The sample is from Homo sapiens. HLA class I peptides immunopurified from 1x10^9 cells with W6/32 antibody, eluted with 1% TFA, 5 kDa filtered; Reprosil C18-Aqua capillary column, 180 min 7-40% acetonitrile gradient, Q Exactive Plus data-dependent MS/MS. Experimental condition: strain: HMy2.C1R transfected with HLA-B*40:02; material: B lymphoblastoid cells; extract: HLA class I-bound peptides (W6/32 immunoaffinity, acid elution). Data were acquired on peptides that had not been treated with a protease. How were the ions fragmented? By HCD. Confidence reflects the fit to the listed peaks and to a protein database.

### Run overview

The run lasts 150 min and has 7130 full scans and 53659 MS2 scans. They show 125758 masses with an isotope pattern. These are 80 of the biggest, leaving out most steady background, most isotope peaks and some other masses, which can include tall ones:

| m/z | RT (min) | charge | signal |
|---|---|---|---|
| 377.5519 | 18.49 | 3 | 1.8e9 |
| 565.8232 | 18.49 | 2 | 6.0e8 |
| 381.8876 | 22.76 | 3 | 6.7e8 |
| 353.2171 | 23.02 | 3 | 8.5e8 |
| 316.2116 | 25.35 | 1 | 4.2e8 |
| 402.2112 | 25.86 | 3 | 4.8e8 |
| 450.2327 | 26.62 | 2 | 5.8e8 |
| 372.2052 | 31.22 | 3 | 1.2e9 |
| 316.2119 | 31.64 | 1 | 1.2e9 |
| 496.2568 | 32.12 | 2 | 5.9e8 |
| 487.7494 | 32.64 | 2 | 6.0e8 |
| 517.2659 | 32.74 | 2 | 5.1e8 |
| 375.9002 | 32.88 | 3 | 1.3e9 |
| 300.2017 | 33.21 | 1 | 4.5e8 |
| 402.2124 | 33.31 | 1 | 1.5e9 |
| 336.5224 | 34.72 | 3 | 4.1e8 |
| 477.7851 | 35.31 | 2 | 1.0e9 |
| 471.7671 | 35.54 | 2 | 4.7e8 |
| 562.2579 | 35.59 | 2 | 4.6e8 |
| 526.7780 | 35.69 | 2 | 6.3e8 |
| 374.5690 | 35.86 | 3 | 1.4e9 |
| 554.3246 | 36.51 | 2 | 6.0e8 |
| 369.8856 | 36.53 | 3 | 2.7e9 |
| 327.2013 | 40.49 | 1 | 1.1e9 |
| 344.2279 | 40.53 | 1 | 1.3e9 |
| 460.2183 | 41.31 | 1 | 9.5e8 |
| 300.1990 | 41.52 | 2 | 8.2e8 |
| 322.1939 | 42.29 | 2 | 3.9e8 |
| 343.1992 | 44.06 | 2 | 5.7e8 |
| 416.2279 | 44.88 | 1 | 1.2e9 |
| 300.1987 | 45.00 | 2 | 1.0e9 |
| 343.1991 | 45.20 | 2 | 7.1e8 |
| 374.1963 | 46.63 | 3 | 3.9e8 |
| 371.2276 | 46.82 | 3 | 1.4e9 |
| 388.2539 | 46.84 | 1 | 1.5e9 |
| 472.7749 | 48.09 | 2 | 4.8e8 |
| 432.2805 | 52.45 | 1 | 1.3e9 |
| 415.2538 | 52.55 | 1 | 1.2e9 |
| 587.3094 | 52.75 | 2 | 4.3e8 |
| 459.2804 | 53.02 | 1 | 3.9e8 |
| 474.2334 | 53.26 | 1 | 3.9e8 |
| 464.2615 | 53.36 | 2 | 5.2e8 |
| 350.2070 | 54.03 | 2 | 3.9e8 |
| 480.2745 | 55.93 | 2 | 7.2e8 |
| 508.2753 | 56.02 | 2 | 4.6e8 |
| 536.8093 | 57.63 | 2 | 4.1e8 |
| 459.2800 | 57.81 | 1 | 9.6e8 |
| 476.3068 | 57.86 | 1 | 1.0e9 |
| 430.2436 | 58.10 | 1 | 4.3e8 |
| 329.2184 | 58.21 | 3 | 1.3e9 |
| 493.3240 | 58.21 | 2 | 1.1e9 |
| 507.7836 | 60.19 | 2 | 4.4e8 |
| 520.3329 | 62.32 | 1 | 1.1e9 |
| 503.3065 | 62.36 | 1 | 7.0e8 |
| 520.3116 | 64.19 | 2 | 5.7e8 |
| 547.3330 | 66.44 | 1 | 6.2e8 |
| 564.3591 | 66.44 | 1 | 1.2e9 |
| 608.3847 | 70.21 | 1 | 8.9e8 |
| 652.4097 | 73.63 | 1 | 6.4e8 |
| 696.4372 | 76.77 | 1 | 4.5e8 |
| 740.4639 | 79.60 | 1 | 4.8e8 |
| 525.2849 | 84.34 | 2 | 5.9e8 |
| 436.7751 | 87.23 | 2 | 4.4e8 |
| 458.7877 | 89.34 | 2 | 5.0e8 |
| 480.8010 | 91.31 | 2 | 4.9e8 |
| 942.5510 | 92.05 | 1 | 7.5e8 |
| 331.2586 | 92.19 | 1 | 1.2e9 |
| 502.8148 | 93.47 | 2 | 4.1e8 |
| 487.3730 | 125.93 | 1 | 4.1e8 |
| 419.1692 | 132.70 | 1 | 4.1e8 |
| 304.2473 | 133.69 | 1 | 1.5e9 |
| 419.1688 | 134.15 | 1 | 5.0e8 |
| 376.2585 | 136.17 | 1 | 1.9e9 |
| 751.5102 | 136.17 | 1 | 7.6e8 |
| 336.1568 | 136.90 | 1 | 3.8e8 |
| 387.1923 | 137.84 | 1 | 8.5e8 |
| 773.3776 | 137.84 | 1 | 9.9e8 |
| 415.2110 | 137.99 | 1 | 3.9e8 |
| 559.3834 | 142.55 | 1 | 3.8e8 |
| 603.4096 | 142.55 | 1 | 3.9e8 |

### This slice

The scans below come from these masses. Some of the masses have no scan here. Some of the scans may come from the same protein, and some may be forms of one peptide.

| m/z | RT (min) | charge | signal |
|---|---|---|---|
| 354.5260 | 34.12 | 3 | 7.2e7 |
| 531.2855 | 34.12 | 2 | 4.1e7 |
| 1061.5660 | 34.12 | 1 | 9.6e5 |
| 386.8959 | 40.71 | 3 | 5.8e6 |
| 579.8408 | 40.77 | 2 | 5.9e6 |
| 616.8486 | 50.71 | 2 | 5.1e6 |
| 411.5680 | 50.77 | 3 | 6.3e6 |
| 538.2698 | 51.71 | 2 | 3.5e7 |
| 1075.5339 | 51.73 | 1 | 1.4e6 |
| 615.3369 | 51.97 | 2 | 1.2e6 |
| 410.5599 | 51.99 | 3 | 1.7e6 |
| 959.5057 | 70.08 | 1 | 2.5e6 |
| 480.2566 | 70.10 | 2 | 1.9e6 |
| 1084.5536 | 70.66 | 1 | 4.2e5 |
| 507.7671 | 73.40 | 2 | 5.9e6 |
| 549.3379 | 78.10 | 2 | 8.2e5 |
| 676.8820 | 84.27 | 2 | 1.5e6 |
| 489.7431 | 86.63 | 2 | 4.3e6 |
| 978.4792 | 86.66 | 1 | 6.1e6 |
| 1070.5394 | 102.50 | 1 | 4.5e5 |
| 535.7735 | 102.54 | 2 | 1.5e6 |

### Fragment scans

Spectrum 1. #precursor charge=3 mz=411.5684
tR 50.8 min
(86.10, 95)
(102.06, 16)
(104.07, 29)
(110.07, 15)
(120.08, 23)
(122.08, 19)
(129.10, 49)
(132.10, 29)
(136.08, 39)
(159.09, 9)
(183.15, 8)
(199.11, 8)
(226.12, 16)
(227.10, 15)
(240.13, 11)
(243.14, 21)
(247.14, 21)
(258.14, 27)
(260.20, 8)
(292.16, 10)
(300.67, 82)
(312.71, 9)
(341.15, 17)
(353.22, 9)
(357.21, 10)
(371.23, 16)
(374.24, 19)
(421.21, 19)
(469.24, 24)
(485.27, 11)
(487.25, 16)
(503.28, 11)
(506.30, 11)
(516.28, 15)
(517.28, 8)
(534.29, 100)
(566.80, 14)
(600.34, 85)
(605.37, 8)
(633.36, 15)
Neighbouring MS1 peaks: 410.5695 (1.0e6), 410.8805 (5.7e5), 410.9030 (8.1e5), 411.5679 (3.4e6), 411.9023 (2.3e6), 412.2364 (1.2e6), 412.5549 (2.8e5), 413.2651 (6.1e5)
Interpretation: KELYVPENKL, 99%
Protein: Bifunctional 3'-phosphoadenosine 5'-phosphosulfate synthase 1 (PAPSS1, O43252)
Assigned peaks: y_1 at 132.10 | y_2 at 260.20 | y_3 at 374.24 | y_4 at 503.28 | y_5 at 600.34 | y_5++ at 300.67 | b_2 at 258.14 | b_3 at 371.23 | b_4 at 534.29 | b_5 at 633.36 | b_8++ at 487.25 | y_3-NH3 at 357.21 | y_4-H2O at 485.27 | y_5-NH3++ at 292.16 | b_2-H2O at 240.13 | b_3-H2O at 353.22 | b_4-H2O at 516.28 | a_4 at 506.30 | a_5 at 605.37 | internal PE-CO at 199.11 | internal PE at 227.10 | internal NK at 243.14 | internal PEN at 341.15 | internal PENK at 469.24 | imm(L/I) at 86.10 | imm(E) at 102.06 | imm(Y) at 136.08

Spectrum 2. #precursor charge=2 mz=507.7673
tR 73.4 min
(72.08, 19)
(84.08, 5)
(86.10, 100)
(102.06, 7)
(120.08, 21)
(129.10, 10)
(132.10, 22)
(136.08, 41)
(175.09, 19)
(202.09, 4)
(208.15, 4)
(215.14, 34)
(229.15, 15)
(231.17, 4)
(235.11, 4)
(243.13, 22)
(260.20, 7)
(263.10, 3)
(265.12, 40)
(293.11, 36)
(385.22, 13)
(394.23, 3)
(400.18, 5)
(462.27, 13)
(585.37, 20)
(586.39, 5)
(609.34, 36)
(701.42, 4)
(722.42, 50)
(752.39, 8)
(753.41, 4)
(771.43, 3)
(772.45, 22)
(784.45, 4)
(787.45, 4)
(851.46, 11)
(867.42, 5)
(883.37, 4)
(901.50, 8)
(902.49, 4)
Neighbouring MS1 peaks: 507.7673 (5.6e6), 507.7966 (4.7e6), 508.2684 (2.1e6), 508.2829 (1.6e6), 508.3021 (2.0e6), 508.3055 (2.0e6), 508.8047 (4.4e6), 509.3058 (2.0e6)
Interpretation: YEIFSRSL, 99%
Protein: Schlafen family member 13 (SLFN13, Q68D06) (or a close relative)
Assigned peaks: y_1 at 132.10 | y_4 at 462.27 | y_5 at 609.34 | y_6 at 722.42 | y_7 at 851.46 | b_2 at 293.11 | a_2 at 265.12 | internal EI-CO at 215.14 | internal FS at 235.11 | internal EI at 243.13 | imm(L/I) at 86.10 | imm(E) at 102.06 | imm(F) at 120.08 | imm(Y) at 136.08

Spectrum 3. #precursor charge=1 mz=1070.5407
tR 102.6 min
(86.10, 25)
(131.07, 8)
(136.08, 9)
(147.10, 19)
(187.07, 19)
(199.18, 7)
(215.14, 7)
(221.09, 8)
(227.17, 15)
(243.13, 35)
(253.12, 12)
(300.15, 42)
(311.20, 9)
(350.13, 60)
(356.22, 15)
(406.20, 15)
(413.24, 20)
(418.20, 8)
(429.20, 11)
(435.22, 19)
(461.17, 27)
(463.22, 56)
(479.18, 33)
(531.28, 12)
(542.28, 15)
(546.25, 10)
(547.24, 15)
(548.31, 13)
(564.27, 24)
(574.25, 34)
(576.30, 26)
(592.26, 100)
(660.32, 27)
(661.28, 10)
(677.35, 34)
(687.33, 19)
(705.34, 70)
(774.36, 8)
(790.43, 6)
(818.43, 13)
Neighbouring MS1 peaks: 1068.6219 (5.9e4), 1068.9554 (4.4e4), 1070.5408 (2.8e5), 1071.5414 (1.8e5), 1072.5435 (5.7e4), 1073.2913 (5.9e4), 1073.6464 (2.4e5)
Interpretation: IEYGEILSF, 99%
Protein: Schlafen family member 13 (SLFN13, Q68D06)
Assigned peaks: y_2 at 253.12 | b_2 at 243.13 | b_3 at 406.20 | b_4 at 463.22 | b_5 at 592.26 | b_6 at 705.34 | b_7 at 818.43 | b_5-H2O at 574.25 | b_6-H2O at 687.33 | a_2 at 215.14 | a_4 at 435.22 | a_5 at 564.27 | a_6 at 677.35 | a_7 at 790.43 | internal GE at 187.07 | internal IL-CO at 199.18 | internal YG at 221.09 | internal IL at 227.17 | internal GEI at 300.15 | internal EYG at 350.13 | internal EIL at 356.22 | internal GEIL at 413.24 | internal EYGE at 479.18 | imm(L/I) at 86.10 | imm(Y) at 136.08

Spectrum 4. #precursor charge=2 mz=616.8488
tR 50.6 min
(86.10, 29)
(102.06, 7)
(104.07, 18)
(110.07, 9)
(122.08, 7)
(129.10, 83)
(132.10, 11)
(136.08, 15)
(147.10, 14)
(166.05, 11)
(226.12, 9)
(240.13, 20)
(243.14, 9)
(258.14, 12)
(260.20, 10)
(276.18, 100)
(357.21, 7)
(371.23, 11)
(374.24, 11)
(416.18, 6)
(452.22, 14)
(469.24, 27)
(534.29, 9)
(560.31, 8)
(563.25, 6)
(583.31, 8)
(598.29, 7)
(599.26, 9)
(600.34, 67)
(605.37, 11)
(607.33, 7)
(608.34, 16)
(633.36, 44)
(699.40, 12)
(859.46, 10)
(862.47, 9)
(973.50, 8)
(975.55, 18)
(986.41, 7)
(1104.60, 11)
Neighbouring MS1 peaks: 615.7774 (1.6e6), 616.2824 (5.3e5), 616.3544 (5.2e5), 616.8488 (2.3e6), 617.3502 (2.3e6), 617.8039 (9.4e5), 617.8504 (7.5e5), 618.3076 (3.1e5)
Same neutral mass as scan 1, at another charge and at about the same time. The peaks in common include scan 1's b_2, b_3, b_4, b_5, y_1, y_2, y_3 and y_5.
Interpretation: KELYVPENKL, 99%
Protein: Bifunctional 3'-phosphoadenosine 5'-phosphosulfate synthase 1 (PAPSS1, O43252)
Assigned peaks: y_1 at 132.10 | y_2 at 260.20 | y_3 at 374.24 | y_5 at 600.34 | y_6 at 699.40 | y_7 at 862.47 | y_8 at 975.55 | y_9 at 1104.60 | b_2 at 258.14 | b_3 at 371.23 | b_4 at 534.29 | b_5 at 633.36 | b_7 at 859.46 | b_8 at 973.50 | y_3-NH3 at 357.21 | y_5-NH3 at 583.31 | b_2-H2O at 240.13 | a_5 at 605.37 | prec-NH3++ at 608.34 | internal NK at 243.14 | internal PENK at 469.24 | imm(L/I) at 86.10 | imm(E) at 102.06 | imm(Y) at 136.08

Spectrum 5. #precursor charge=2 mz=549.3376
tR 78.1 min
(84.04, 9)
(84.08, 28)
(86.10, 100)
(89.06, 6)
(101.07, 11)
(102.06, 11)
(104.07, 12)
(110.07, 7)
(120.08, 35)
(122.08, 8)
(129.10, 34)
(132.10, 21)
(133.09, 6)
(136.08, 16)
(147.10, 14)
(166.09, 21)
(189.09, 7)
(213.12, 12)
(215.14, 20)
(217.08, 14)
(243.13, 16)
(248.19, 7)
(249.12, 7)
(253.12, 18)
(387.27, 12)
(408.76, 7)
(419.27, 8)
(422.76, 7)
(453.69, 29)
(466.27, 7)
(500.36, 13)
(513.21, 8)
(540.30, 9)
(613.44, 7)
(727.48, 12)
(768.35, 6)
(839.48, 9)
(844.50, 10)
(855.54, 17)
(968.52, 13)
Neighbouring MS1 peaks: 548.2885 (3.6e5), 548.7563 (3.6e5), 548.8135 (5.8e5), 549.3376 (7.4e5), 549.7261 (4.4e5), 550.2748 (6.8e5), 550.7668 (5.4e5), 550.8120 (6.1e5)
Interpretation: LEQNLIRVI, 99%
Protein: 26S proteasome non-ATPase regulatory subunit 11 (PSMD11, O00231)
Assigned peaks: y_1 at 132.10 | y_3 at 387.27 | y_4 at 500.36 | y_5 at 613.44 | y_6 at 727.48 | y_7 at 855.54 | b_2 at 243.13 | a_2 at 215.14 | imm(E-H2O) at 84.04 | imm(L/I) at 86.10 | imm(Q) at 101.07 | imm(E) at 102.06

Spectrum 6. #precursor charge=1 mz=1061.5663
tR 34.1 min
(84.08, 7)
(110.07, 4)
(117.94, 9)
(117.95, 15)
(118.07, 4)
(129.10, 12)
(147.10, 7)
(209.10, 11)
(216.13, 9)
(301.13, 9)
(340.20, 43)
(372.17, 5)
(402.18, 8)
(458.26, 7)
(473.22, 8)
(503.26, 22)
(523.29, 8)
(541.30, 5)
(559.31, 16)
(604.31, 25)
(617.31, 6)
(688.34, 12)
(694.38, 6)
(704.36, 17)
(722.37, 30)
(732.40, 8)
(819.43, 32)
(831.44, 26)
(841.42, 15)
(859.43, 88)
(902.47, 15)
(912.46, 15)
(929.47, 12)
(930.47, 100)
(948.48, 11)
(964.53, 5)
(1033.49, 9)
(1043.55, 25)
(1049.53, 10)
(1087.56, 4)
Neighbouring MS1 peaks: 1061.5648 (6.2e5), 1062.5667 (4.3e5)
Interpretation: LESKTYHAL, 99%
Protein: 26S proteasome non-ATPase regulatory subunit 11 (PSMD11, O00231)
Assigned peaks: y_3 at 340.20 | y_4 at 503.26 | y_5 at 604.31 | y_6 at 732.40 | y_7 at 819.43 | y_8 at 948.48 | b_4 at 458.26 | b_5 at 559.31 | b_6 at 722.37 | b_7 at 859.43 | b_8 at 930.47 | b_5-H2O at 541.30 | b_6-H2O at 704.36 | b_7-H2O at 841.42 | b_8-H2O at 912.46 | a_6 at 694.38 | a_7 at 831.44 | a_8 at 902.47 | prec-H2O at 1043.55 | internal HA at 209.10 | internal SK at 216.13 | internal YH at 301.13 | internal YHA at 372.17 | internal TYH at 402.18 | internal TYHA at 473.22 | imm(K-NH3) at 84.08 | imm(H) at 110.07

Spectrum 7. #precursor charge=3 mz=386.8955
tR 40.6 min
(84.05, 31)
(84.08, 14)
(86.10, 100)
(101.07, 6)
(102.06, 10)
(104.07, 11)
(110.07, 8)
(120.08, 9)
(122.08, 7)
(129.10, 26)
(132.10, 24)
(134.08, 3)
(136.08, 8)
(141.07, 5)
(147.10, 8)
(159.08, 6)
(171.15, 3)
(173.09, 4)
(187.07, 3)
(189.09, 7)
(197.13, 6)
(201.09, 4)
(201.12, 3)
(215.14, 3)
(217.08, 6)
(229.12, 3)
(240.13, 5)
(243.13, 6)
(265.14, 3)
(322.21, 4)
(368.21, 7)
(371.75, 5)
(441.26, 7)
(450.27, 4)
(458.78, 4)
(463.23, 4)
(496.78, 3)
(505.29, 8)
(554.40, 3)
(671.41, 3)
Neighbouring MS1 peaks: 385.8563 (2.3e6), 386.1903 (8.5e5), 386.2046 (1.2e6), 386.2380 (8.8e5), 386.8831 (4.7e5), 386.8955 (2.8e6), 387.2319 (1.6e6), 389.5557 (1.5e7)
Interpretation: SEKKVVVEQL, 98%
Protein: Mannose-6-phosphate isomerase (MPI, P34949)
Assigned peaks: y_1 at 132.10 | b_2 at 217.08 | b_3++ at 173.09 | b_6 at 671.41 | b_8++ at 450.27 | y_2-NH3 at 243.13 | b_8-H2O++ at 441.26 | b_9-H2O++ at 505.29 | a_2 at 189.09 | internal VE-CO at 201.12 | internal VE at 229.12 | imm(E-H2O) at 84.05 | imm(K-NH3) at 84.08 | imm(L/I) at 86.10 | imm(Q) at 101.07 | imm(E) at 102.06

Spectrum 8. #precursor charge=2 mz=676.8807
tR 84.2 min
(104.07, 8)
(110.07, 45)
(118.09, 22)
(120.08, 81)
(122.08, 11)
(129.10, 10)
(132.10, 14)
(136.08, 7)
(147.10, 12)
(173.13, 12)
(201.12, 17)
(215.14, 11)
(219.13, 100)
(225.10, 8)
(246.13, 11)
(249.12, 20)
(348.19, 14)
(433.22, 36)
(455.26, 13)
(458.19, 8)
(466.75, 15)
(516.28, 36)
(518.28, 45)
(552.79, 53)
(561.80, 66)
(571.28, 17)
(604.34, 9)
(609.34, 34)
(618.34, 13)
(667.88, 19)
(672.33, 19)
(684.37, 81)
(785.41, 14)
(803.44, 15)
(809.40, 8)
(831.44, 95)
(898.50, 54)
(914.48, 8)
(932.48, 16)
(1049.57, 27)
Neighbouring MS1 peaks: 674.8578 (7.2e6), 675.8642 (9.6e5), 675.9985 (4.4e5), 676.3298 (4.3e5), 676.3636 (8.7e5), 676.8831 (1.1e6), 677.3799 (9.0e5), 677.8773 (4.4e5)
Interpretation: REASIDILHSIV, 99%
Protein: 26S proteasome non-ATPase regulatory subunit 11 (PSMD11, O00231)
Assigned peaks: y_1 at 118.09 | y_4 at 455.26 | b_6 at 672.33 | b_7 at 785.41 | b_8 at 898.50 | b_9++ at 518.28 | b_10++ at 561.80 | b_11++ at 618.34 | b_10-H2O++ at 552.79 | b_11-H2O++ at 609.34 | prec-H2O++ at 667.88 | imm(H) at 110.07

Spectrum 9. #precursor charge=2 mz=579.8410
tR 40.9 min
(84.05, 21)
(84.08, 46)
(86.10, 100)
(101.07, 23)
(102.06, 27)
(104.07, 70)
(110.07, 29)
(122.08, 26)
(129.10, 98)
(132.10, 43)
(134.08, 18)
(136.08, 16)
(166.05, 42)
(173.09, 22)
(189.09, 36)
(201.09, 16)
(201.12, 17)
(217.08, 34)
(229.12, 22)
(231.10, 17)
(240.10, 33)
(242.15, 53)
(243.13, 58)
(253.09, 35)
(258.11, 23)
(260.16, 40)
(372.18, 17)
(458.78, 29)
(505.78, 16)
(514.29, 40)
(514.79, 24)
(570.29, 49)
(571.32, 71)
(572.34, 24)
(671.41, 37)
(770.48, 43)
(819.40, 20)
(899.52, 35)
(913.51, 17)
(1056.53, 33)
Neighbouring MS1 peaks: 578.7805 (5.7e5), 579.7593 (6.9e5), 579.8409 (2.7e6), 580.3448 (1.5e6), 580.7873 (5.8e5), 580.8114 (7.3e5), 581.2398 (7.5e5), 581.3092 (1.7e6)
Same neutral mass as scan 7, at another charge and at about the same time. The peaks in common include scan 7's b_2, b_6 and y_1.
Interpretation: SEKKVVVEQL, 99%
Protein: Mannose-6-phosphate isomerase (MPI, P34949)
Assigned peaks: y_1 at 132.10 | y_2 at 260.16 | b_2 at 217.08 | b_5 at 572.34 | b_6 at 671.41 | b_7 at 770.48 | b_8 at 899.52 | b_9++ at 514.29 | y_2-H2O at 242.15 | y_2-NH3 at 243.13 | y_3-NH3 at 372.18 | b_9-NH3++ at 505.78 | a_2 at 189.09 | internal VE-CO at 201.12 | internal VE at 229.12 | internal EQ-H2O at 240.10 | internal EQ at 258.11 | imm(E-H2O) at 84.05 | imm(K-NH3) at 84.08 | imm(L/I) at 86.10 | imm(Q) at 101.07 | imm(E) at 102.06

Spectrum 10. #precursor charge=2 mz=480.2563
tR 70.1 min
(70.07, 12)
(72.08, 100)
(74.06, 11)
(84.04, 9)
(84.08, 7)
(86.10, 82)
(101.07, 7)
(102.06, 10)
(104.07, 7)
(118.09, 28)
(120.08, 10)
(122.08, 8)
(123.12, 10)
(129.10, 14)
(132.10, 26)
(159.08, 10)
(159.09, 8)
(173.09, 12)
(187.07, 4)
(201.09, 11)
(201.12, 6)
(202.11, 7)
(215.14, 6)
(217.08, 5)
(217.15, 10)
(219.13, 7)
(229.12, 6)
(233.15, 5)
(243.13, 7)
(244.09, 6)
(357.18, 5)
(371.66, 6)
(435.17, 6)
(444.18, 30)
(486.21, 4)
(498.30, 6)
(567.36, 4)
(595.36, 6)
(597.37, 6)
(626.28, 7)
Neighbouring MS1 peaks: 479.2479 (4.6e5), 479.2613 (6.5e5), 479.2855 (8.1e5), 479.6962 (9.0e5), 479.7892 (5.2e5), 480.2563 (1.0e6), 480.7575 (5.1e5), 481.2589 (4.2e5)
Interpretation: NELEASVVV, 98%
Protein: MAP kinase-interacting serine/threonine-protein kinase 2 (MKNK2, Q9HBH9)
Assigned peaks: y_1 at 118.09 | y_2 at 217.15 | b_2 at 244.09 | b_3 at 357.18 | b_4 at 486.21 | b_6-H2O at 626.28 | internal AS at 159.08 | internal EA-CO at 173.09 | internal EA at 201.09 | internal EL-CO at 215.14 | internal EL at 243.13 | imm(V) at 72.08 | imm(E-H2O) at 84.04 | imm(L/I) at 86.10 | imm(E) at 102.06

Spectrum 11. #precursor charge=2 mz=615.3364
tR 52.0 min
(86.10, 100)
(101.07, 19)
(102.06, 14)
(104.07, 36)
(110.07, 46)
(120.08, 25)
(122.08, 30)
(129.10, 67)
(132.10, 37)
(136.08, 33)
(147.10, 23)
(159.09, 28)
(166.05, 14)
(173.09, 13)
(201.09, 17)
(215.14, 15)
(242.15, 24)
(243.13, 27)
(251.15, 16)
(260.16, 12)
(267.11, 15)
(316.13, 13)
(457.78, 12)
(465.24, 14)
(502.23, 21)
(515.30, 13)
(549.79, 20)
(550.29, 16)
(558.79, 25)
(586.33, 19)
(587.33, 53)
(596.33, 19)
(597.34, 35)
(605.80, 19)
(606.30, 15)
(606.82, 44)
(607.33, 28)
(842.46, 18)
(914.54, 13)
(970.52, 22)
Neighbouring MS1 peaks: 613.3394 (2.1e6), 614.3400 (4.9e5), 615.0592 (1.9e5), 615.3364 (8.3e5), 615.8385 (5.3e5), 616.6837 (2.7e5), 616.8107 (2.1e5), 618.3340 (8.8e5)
Interpretation: WELREKQQL, 95%
Protein: WD repeat-containing protein 41 (WDR41, Q9HAD4)
Assigned peaks: y_1 at 132.10 | y_2 at 260.16 | y_7 at 914.54 | y_7++ at 457.78 | b_2 at 316.13 | b_6 at 842.46 | b_7 at 970.52 | b_8++ at 549.79 | y_2-H2O at 242.15 | y_2-NH3 at 243.13 | prec-NH3++ at 606.82 | imm(L/I) at 86.10 | imm(Q) at 101.07 | imm(E) at 102.06 | imm(W) at 159.09

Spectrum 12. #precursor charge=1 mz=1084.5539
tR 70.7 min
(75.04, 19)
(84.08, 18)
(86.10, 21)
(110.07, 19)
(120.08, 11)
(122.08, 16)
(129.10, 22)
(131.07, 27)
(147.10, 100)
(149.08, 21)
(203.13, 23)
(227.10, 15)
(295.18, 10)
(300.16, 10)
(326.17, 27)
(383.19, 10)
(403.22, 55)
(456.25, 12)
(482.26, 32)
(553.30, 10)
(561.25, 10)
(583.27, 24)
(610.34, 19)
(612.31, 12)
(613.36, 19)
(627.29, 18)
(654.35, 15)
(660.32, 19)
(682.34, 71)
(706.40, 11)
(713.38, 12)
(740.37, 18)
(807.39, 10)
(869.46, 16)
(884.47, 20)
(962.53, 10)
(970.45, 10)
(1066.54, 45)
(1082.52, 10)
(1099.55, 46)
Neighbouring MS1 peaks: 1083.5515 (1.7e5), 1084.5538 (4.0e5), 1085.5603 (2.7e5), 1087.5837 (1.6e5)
Interpretation: AEPEVGVPSSL, 90%
Protein: 2',5'-phosphodiesterase 12 (PDE12, Q6L8Q7)
Assigned peaks: y_4 at 403.22 | y_9 at 884.47 | b_6 at 583.27 | b_7 at 682.34 | a_7 at 654.35 | prec-H2O at 1066.54 | internal PEV at 326.17 | internal PEVG at 383.19 | internal PEVGV at 482.26 | imm(L/I) at 86.10

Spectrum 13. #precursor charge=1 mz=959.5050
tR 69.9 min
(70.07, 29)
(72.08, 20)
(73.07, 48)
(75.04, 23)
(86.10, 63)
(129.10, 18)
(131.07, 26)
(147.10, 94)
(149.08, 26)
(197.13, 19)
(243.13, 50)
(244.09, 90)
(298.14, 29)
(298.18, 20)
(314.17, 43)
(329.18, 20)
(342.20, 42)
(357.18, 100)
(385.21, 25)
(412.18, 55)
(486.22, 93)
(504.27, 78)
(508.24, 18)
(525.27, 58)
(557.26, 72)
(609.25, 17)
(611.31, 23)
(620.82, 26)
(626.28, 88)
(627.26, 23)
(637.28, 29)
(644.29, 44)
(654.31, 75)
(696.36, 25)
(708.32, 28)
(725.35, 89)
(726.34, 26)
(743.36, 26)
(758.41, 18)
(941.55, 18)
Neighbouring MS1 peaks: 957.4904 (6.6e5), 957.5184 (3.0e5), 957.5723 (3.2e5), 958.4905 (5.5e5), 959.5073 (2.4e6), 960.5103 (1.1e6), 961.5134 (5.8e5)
Same neutral mass as scan 10, at another charge and at about the same time. Shared peaks include that scan's b_2, b_3 and b_4.
Interpretation: NELEASVVV, 99%
Protein: MAP kinase-interacting serine/threonine-protein kinase 2 (MKNK2, Q9HBH9)
Assigned peaks: b_2 at 244.09 | b_3 at 357.18 | b_4 at 486.22 | b_5 at 557.26 | b_6 at 644.29 | b_7 at 743.36 | b_6-H2O at 626.28 | b_6-NH3 at 627.26 | b_7-H2O at 725.35 | b_7-NH3 at 726.34 | a_3 at 329.18 | internal EL at 243.13 | internal LEA at 314.17 | imm(V) at 72.08 | imm(L/I) at 86.10

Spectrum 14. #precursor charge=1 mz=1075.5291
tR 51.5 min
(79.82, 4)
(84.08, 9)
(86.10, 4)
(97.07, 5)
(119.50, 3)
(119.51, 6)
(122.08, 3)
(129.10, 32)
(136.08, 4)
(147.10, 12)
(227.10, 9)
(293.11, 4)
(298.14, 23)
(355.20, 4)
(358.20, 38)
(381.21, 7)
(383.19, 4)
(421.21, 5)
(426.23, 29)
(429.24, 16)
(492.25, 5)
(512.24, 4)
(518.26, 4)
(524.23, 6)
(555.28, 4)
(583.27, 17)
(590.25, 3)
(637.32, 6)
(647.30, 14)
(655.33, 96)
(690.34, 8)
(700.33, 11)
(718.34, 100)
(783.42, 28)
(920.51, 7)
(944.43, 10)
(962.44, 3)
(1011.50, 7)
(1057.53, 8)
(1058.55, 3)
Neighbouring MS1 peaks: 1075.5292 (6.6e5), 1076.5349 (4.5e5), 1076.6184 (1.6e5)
Interpretation: YEKPEAPEL, 99%
Protein: Bifunctional 3'-phosphoadenosine 5'-phosphosulfate synthase 1 (PAPSS1, O43252)
Assigned peaks: y_3 at 358.20 | y_4 at 429.24 | y_6 at 655.33 | y_7 at 783.42 | b_2 at 293.11 | b_3 at 421.21 | b_4 at 518.26 | b_5 at 647.30 | b_6 at 718.34 | b_8 at 944.43 | y_6-H2O at 637.32 | b_6-H2O at 700.33 | a_6 at 690.34 | prec-H2O at 1057.53 | internal PE at 227.10 | internal PEA at 298.14 | internal EKP at 355.20 | internal KPEA at 426.23 | internal PEAPE at 524.23 | imm(K-NH3) at 84.08 | imm(L/I) at 86.10 | imm(Y) at 136.08

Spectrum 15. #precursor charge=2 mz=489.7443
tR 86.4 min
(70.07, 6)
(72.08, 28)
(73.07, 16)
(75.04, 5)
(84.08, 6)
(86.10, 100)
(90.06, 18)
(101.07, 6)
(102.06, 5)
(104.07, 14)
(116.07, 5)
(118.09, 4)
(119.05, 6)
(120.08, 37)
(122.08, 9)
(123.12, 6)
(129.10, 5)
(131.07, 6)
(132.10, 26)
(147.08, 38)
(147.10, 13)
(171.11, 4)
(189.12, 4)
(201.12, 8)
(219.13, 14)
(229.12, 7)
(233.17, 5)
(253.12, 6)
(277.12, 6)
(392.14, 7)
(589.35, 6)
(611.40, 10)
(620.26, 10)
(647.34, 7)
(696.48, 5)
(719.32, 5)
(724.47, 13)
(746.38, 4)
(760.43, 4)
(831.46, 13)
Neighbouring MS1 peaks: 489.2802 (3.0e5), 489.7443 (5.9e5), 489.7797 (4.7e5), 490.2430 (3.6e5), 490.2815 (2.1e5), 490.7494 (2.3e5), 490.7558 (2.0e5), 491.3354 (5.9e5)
Interpretation: VEFEDVLGA, 99%
Protein: Heterogeneous nuclear ribonucleoprotein L (HNRNPL, P14866)
Assigned peaks: y_1 at 90.06 | y_2 at 147.08 | b_2 at 229.12 | b_5 at 620.26 | a_2 at 201.12 | internal LG at 171.11 | internal EF at 277.12 | internal FED at 392.14 | imm(V) at 72.08 | imm(L/I) at 86.10 | imm(E) at 102.06 | imm(F) at 120.08

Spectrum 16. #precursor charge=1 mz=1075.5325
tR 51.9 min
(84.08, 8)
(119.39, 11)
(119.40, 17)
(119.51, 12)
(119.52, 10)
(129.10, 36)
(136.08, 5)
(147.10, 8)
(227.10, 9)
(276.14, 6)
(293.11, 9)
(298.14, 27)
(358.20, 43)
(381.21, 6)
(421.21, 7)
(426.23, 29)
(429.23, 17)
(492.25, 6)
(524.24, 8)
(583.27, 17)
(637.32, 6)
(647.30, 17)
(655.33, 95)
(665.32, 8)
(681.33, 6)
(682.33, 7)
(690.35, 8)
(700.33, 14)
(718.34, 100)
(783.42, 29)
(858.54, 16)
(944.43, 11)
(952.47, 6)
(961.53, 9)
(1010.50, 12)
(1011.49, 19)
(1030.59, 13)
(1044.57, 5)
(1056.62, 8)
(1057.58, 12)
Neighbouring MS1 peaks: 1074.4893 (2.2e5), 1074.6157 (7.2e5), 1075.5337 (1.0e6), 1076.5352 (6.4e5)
Same precursor as scan 14 and at about the same time. The peaks in common include scan 14's b_3, b_5, b_6, b_8, y_3, y_4, y_6 and y_7.
Interpretation: YEKPEAPEL, 99%
Protein: Bifunctional 3'-phosphoadenosine 5'-phosphosulfate synthase 1 (PAPSS1, O43252)
Assigned peaks: y_3 at 358.20 | y_4 at 429.23 | y_6 at 655.33 | y_7 at 783.42 | b_2 at 293.11 | b_3 at 421.21 | b_5 at 647.30 | b_6 at 718.34 | b_8 at 944.43 | y_6-H2O at 637.32 | b_6-H2O at 700.33 | a_6 at 690.35 | internal PE at 227.10 | internal PEA at 298.14 | internal KPEA at 426.23 | internal PEAPE at 524.24 | imm(K-NH3) at 84.08 | imm(Y) at 136.08

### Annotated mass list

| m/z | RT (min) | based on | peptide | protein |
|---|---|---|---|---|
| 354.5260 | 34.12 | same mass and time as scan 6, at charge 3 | LESKTYHAL | PSMD11 |
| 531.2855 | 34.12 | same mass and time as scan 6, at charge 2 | LESKTYHAL | PSMD11 |
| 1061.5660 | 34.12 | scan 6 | LESKTYHAL | PSMD11 |
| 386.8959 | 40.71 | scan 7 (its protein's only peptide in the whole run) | SEKKVVVEQL | MPI (rests on one peptide) |
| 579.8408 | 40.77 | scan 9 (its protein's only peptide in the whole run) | SEKKVVVEQL | MPI (rests on one peptide) |
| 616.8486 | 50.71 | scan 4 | KELYVPENKL | PAPSS1 |
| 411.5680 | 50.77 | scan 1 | KELYVPENKL | PAPSS1 |
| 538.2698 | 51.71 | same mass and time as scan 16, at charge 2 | YEKPEAPEL | PAPSS1 |
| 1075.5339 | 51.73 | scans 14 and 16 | YEKPEAPEL | PAPSS1 |
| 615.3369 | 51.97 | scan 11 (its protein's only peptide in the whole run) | WELREKQQL | WDR41 (rests on one peptide) |
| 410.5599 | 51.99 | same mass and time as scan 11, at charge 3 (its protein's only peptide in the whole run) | WELREKQQL | WDR41 (rests on one peptide) |
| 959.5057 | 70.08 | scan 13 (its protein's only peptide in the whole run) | NELEASVVV | MKNK2 (rests on one peptide) |
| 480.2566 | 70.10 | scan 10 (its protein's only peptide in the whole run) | NELEASVVV | MKNK2 (rests on one peptide) |
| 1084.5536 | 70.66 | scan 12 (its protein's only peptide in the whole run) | AEPEVGVPSSL | PDE12 (rests on one peptide) |
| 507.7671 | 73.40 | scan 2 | YEIFSRSL | SLFN13 (or a close relative) |
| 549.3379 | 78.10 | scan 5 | LEQNLIRVI | PSMD11 |
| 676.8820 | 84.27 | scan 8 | REASIDILHSIV | PSMD11 |
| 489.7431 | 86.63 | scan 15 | VEFEDVLGA | HNRNPL |
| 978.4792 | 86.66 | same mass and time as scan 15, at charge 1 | VEFEDVLGA | HNRNPL |
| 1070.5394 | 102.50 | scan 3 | IEYGEILSF | SLFN13 |
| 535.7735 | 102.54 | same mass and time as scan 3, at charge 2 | IEYGEILSF | SLFN13 |

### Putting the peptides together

- Scans 1, 4, 14 and 16: 2 peptides of Bifunctional 3'-phosphoadenosine 5'-phosphosulfate synthase 1 (PAPSS1, O43252). These scans cover residues 192-200 and 235-244 of its 624 residues.
- Scans 2 and 3: 2 peptides of Schlafen family member 13 (SLFN13, Q68D06). These scans cover residues 198-206 and 582-589 of its 897 residues. 1 of the peptides could also come from a close relative.
- Scans 5, 6 and 8: 3 peptides of 26S proteasome non-ATPase regulatory subunit 11 (PSMD11, O00231). These scans cover residues 20-31, 172-180 and 331-339 of its 422 residues.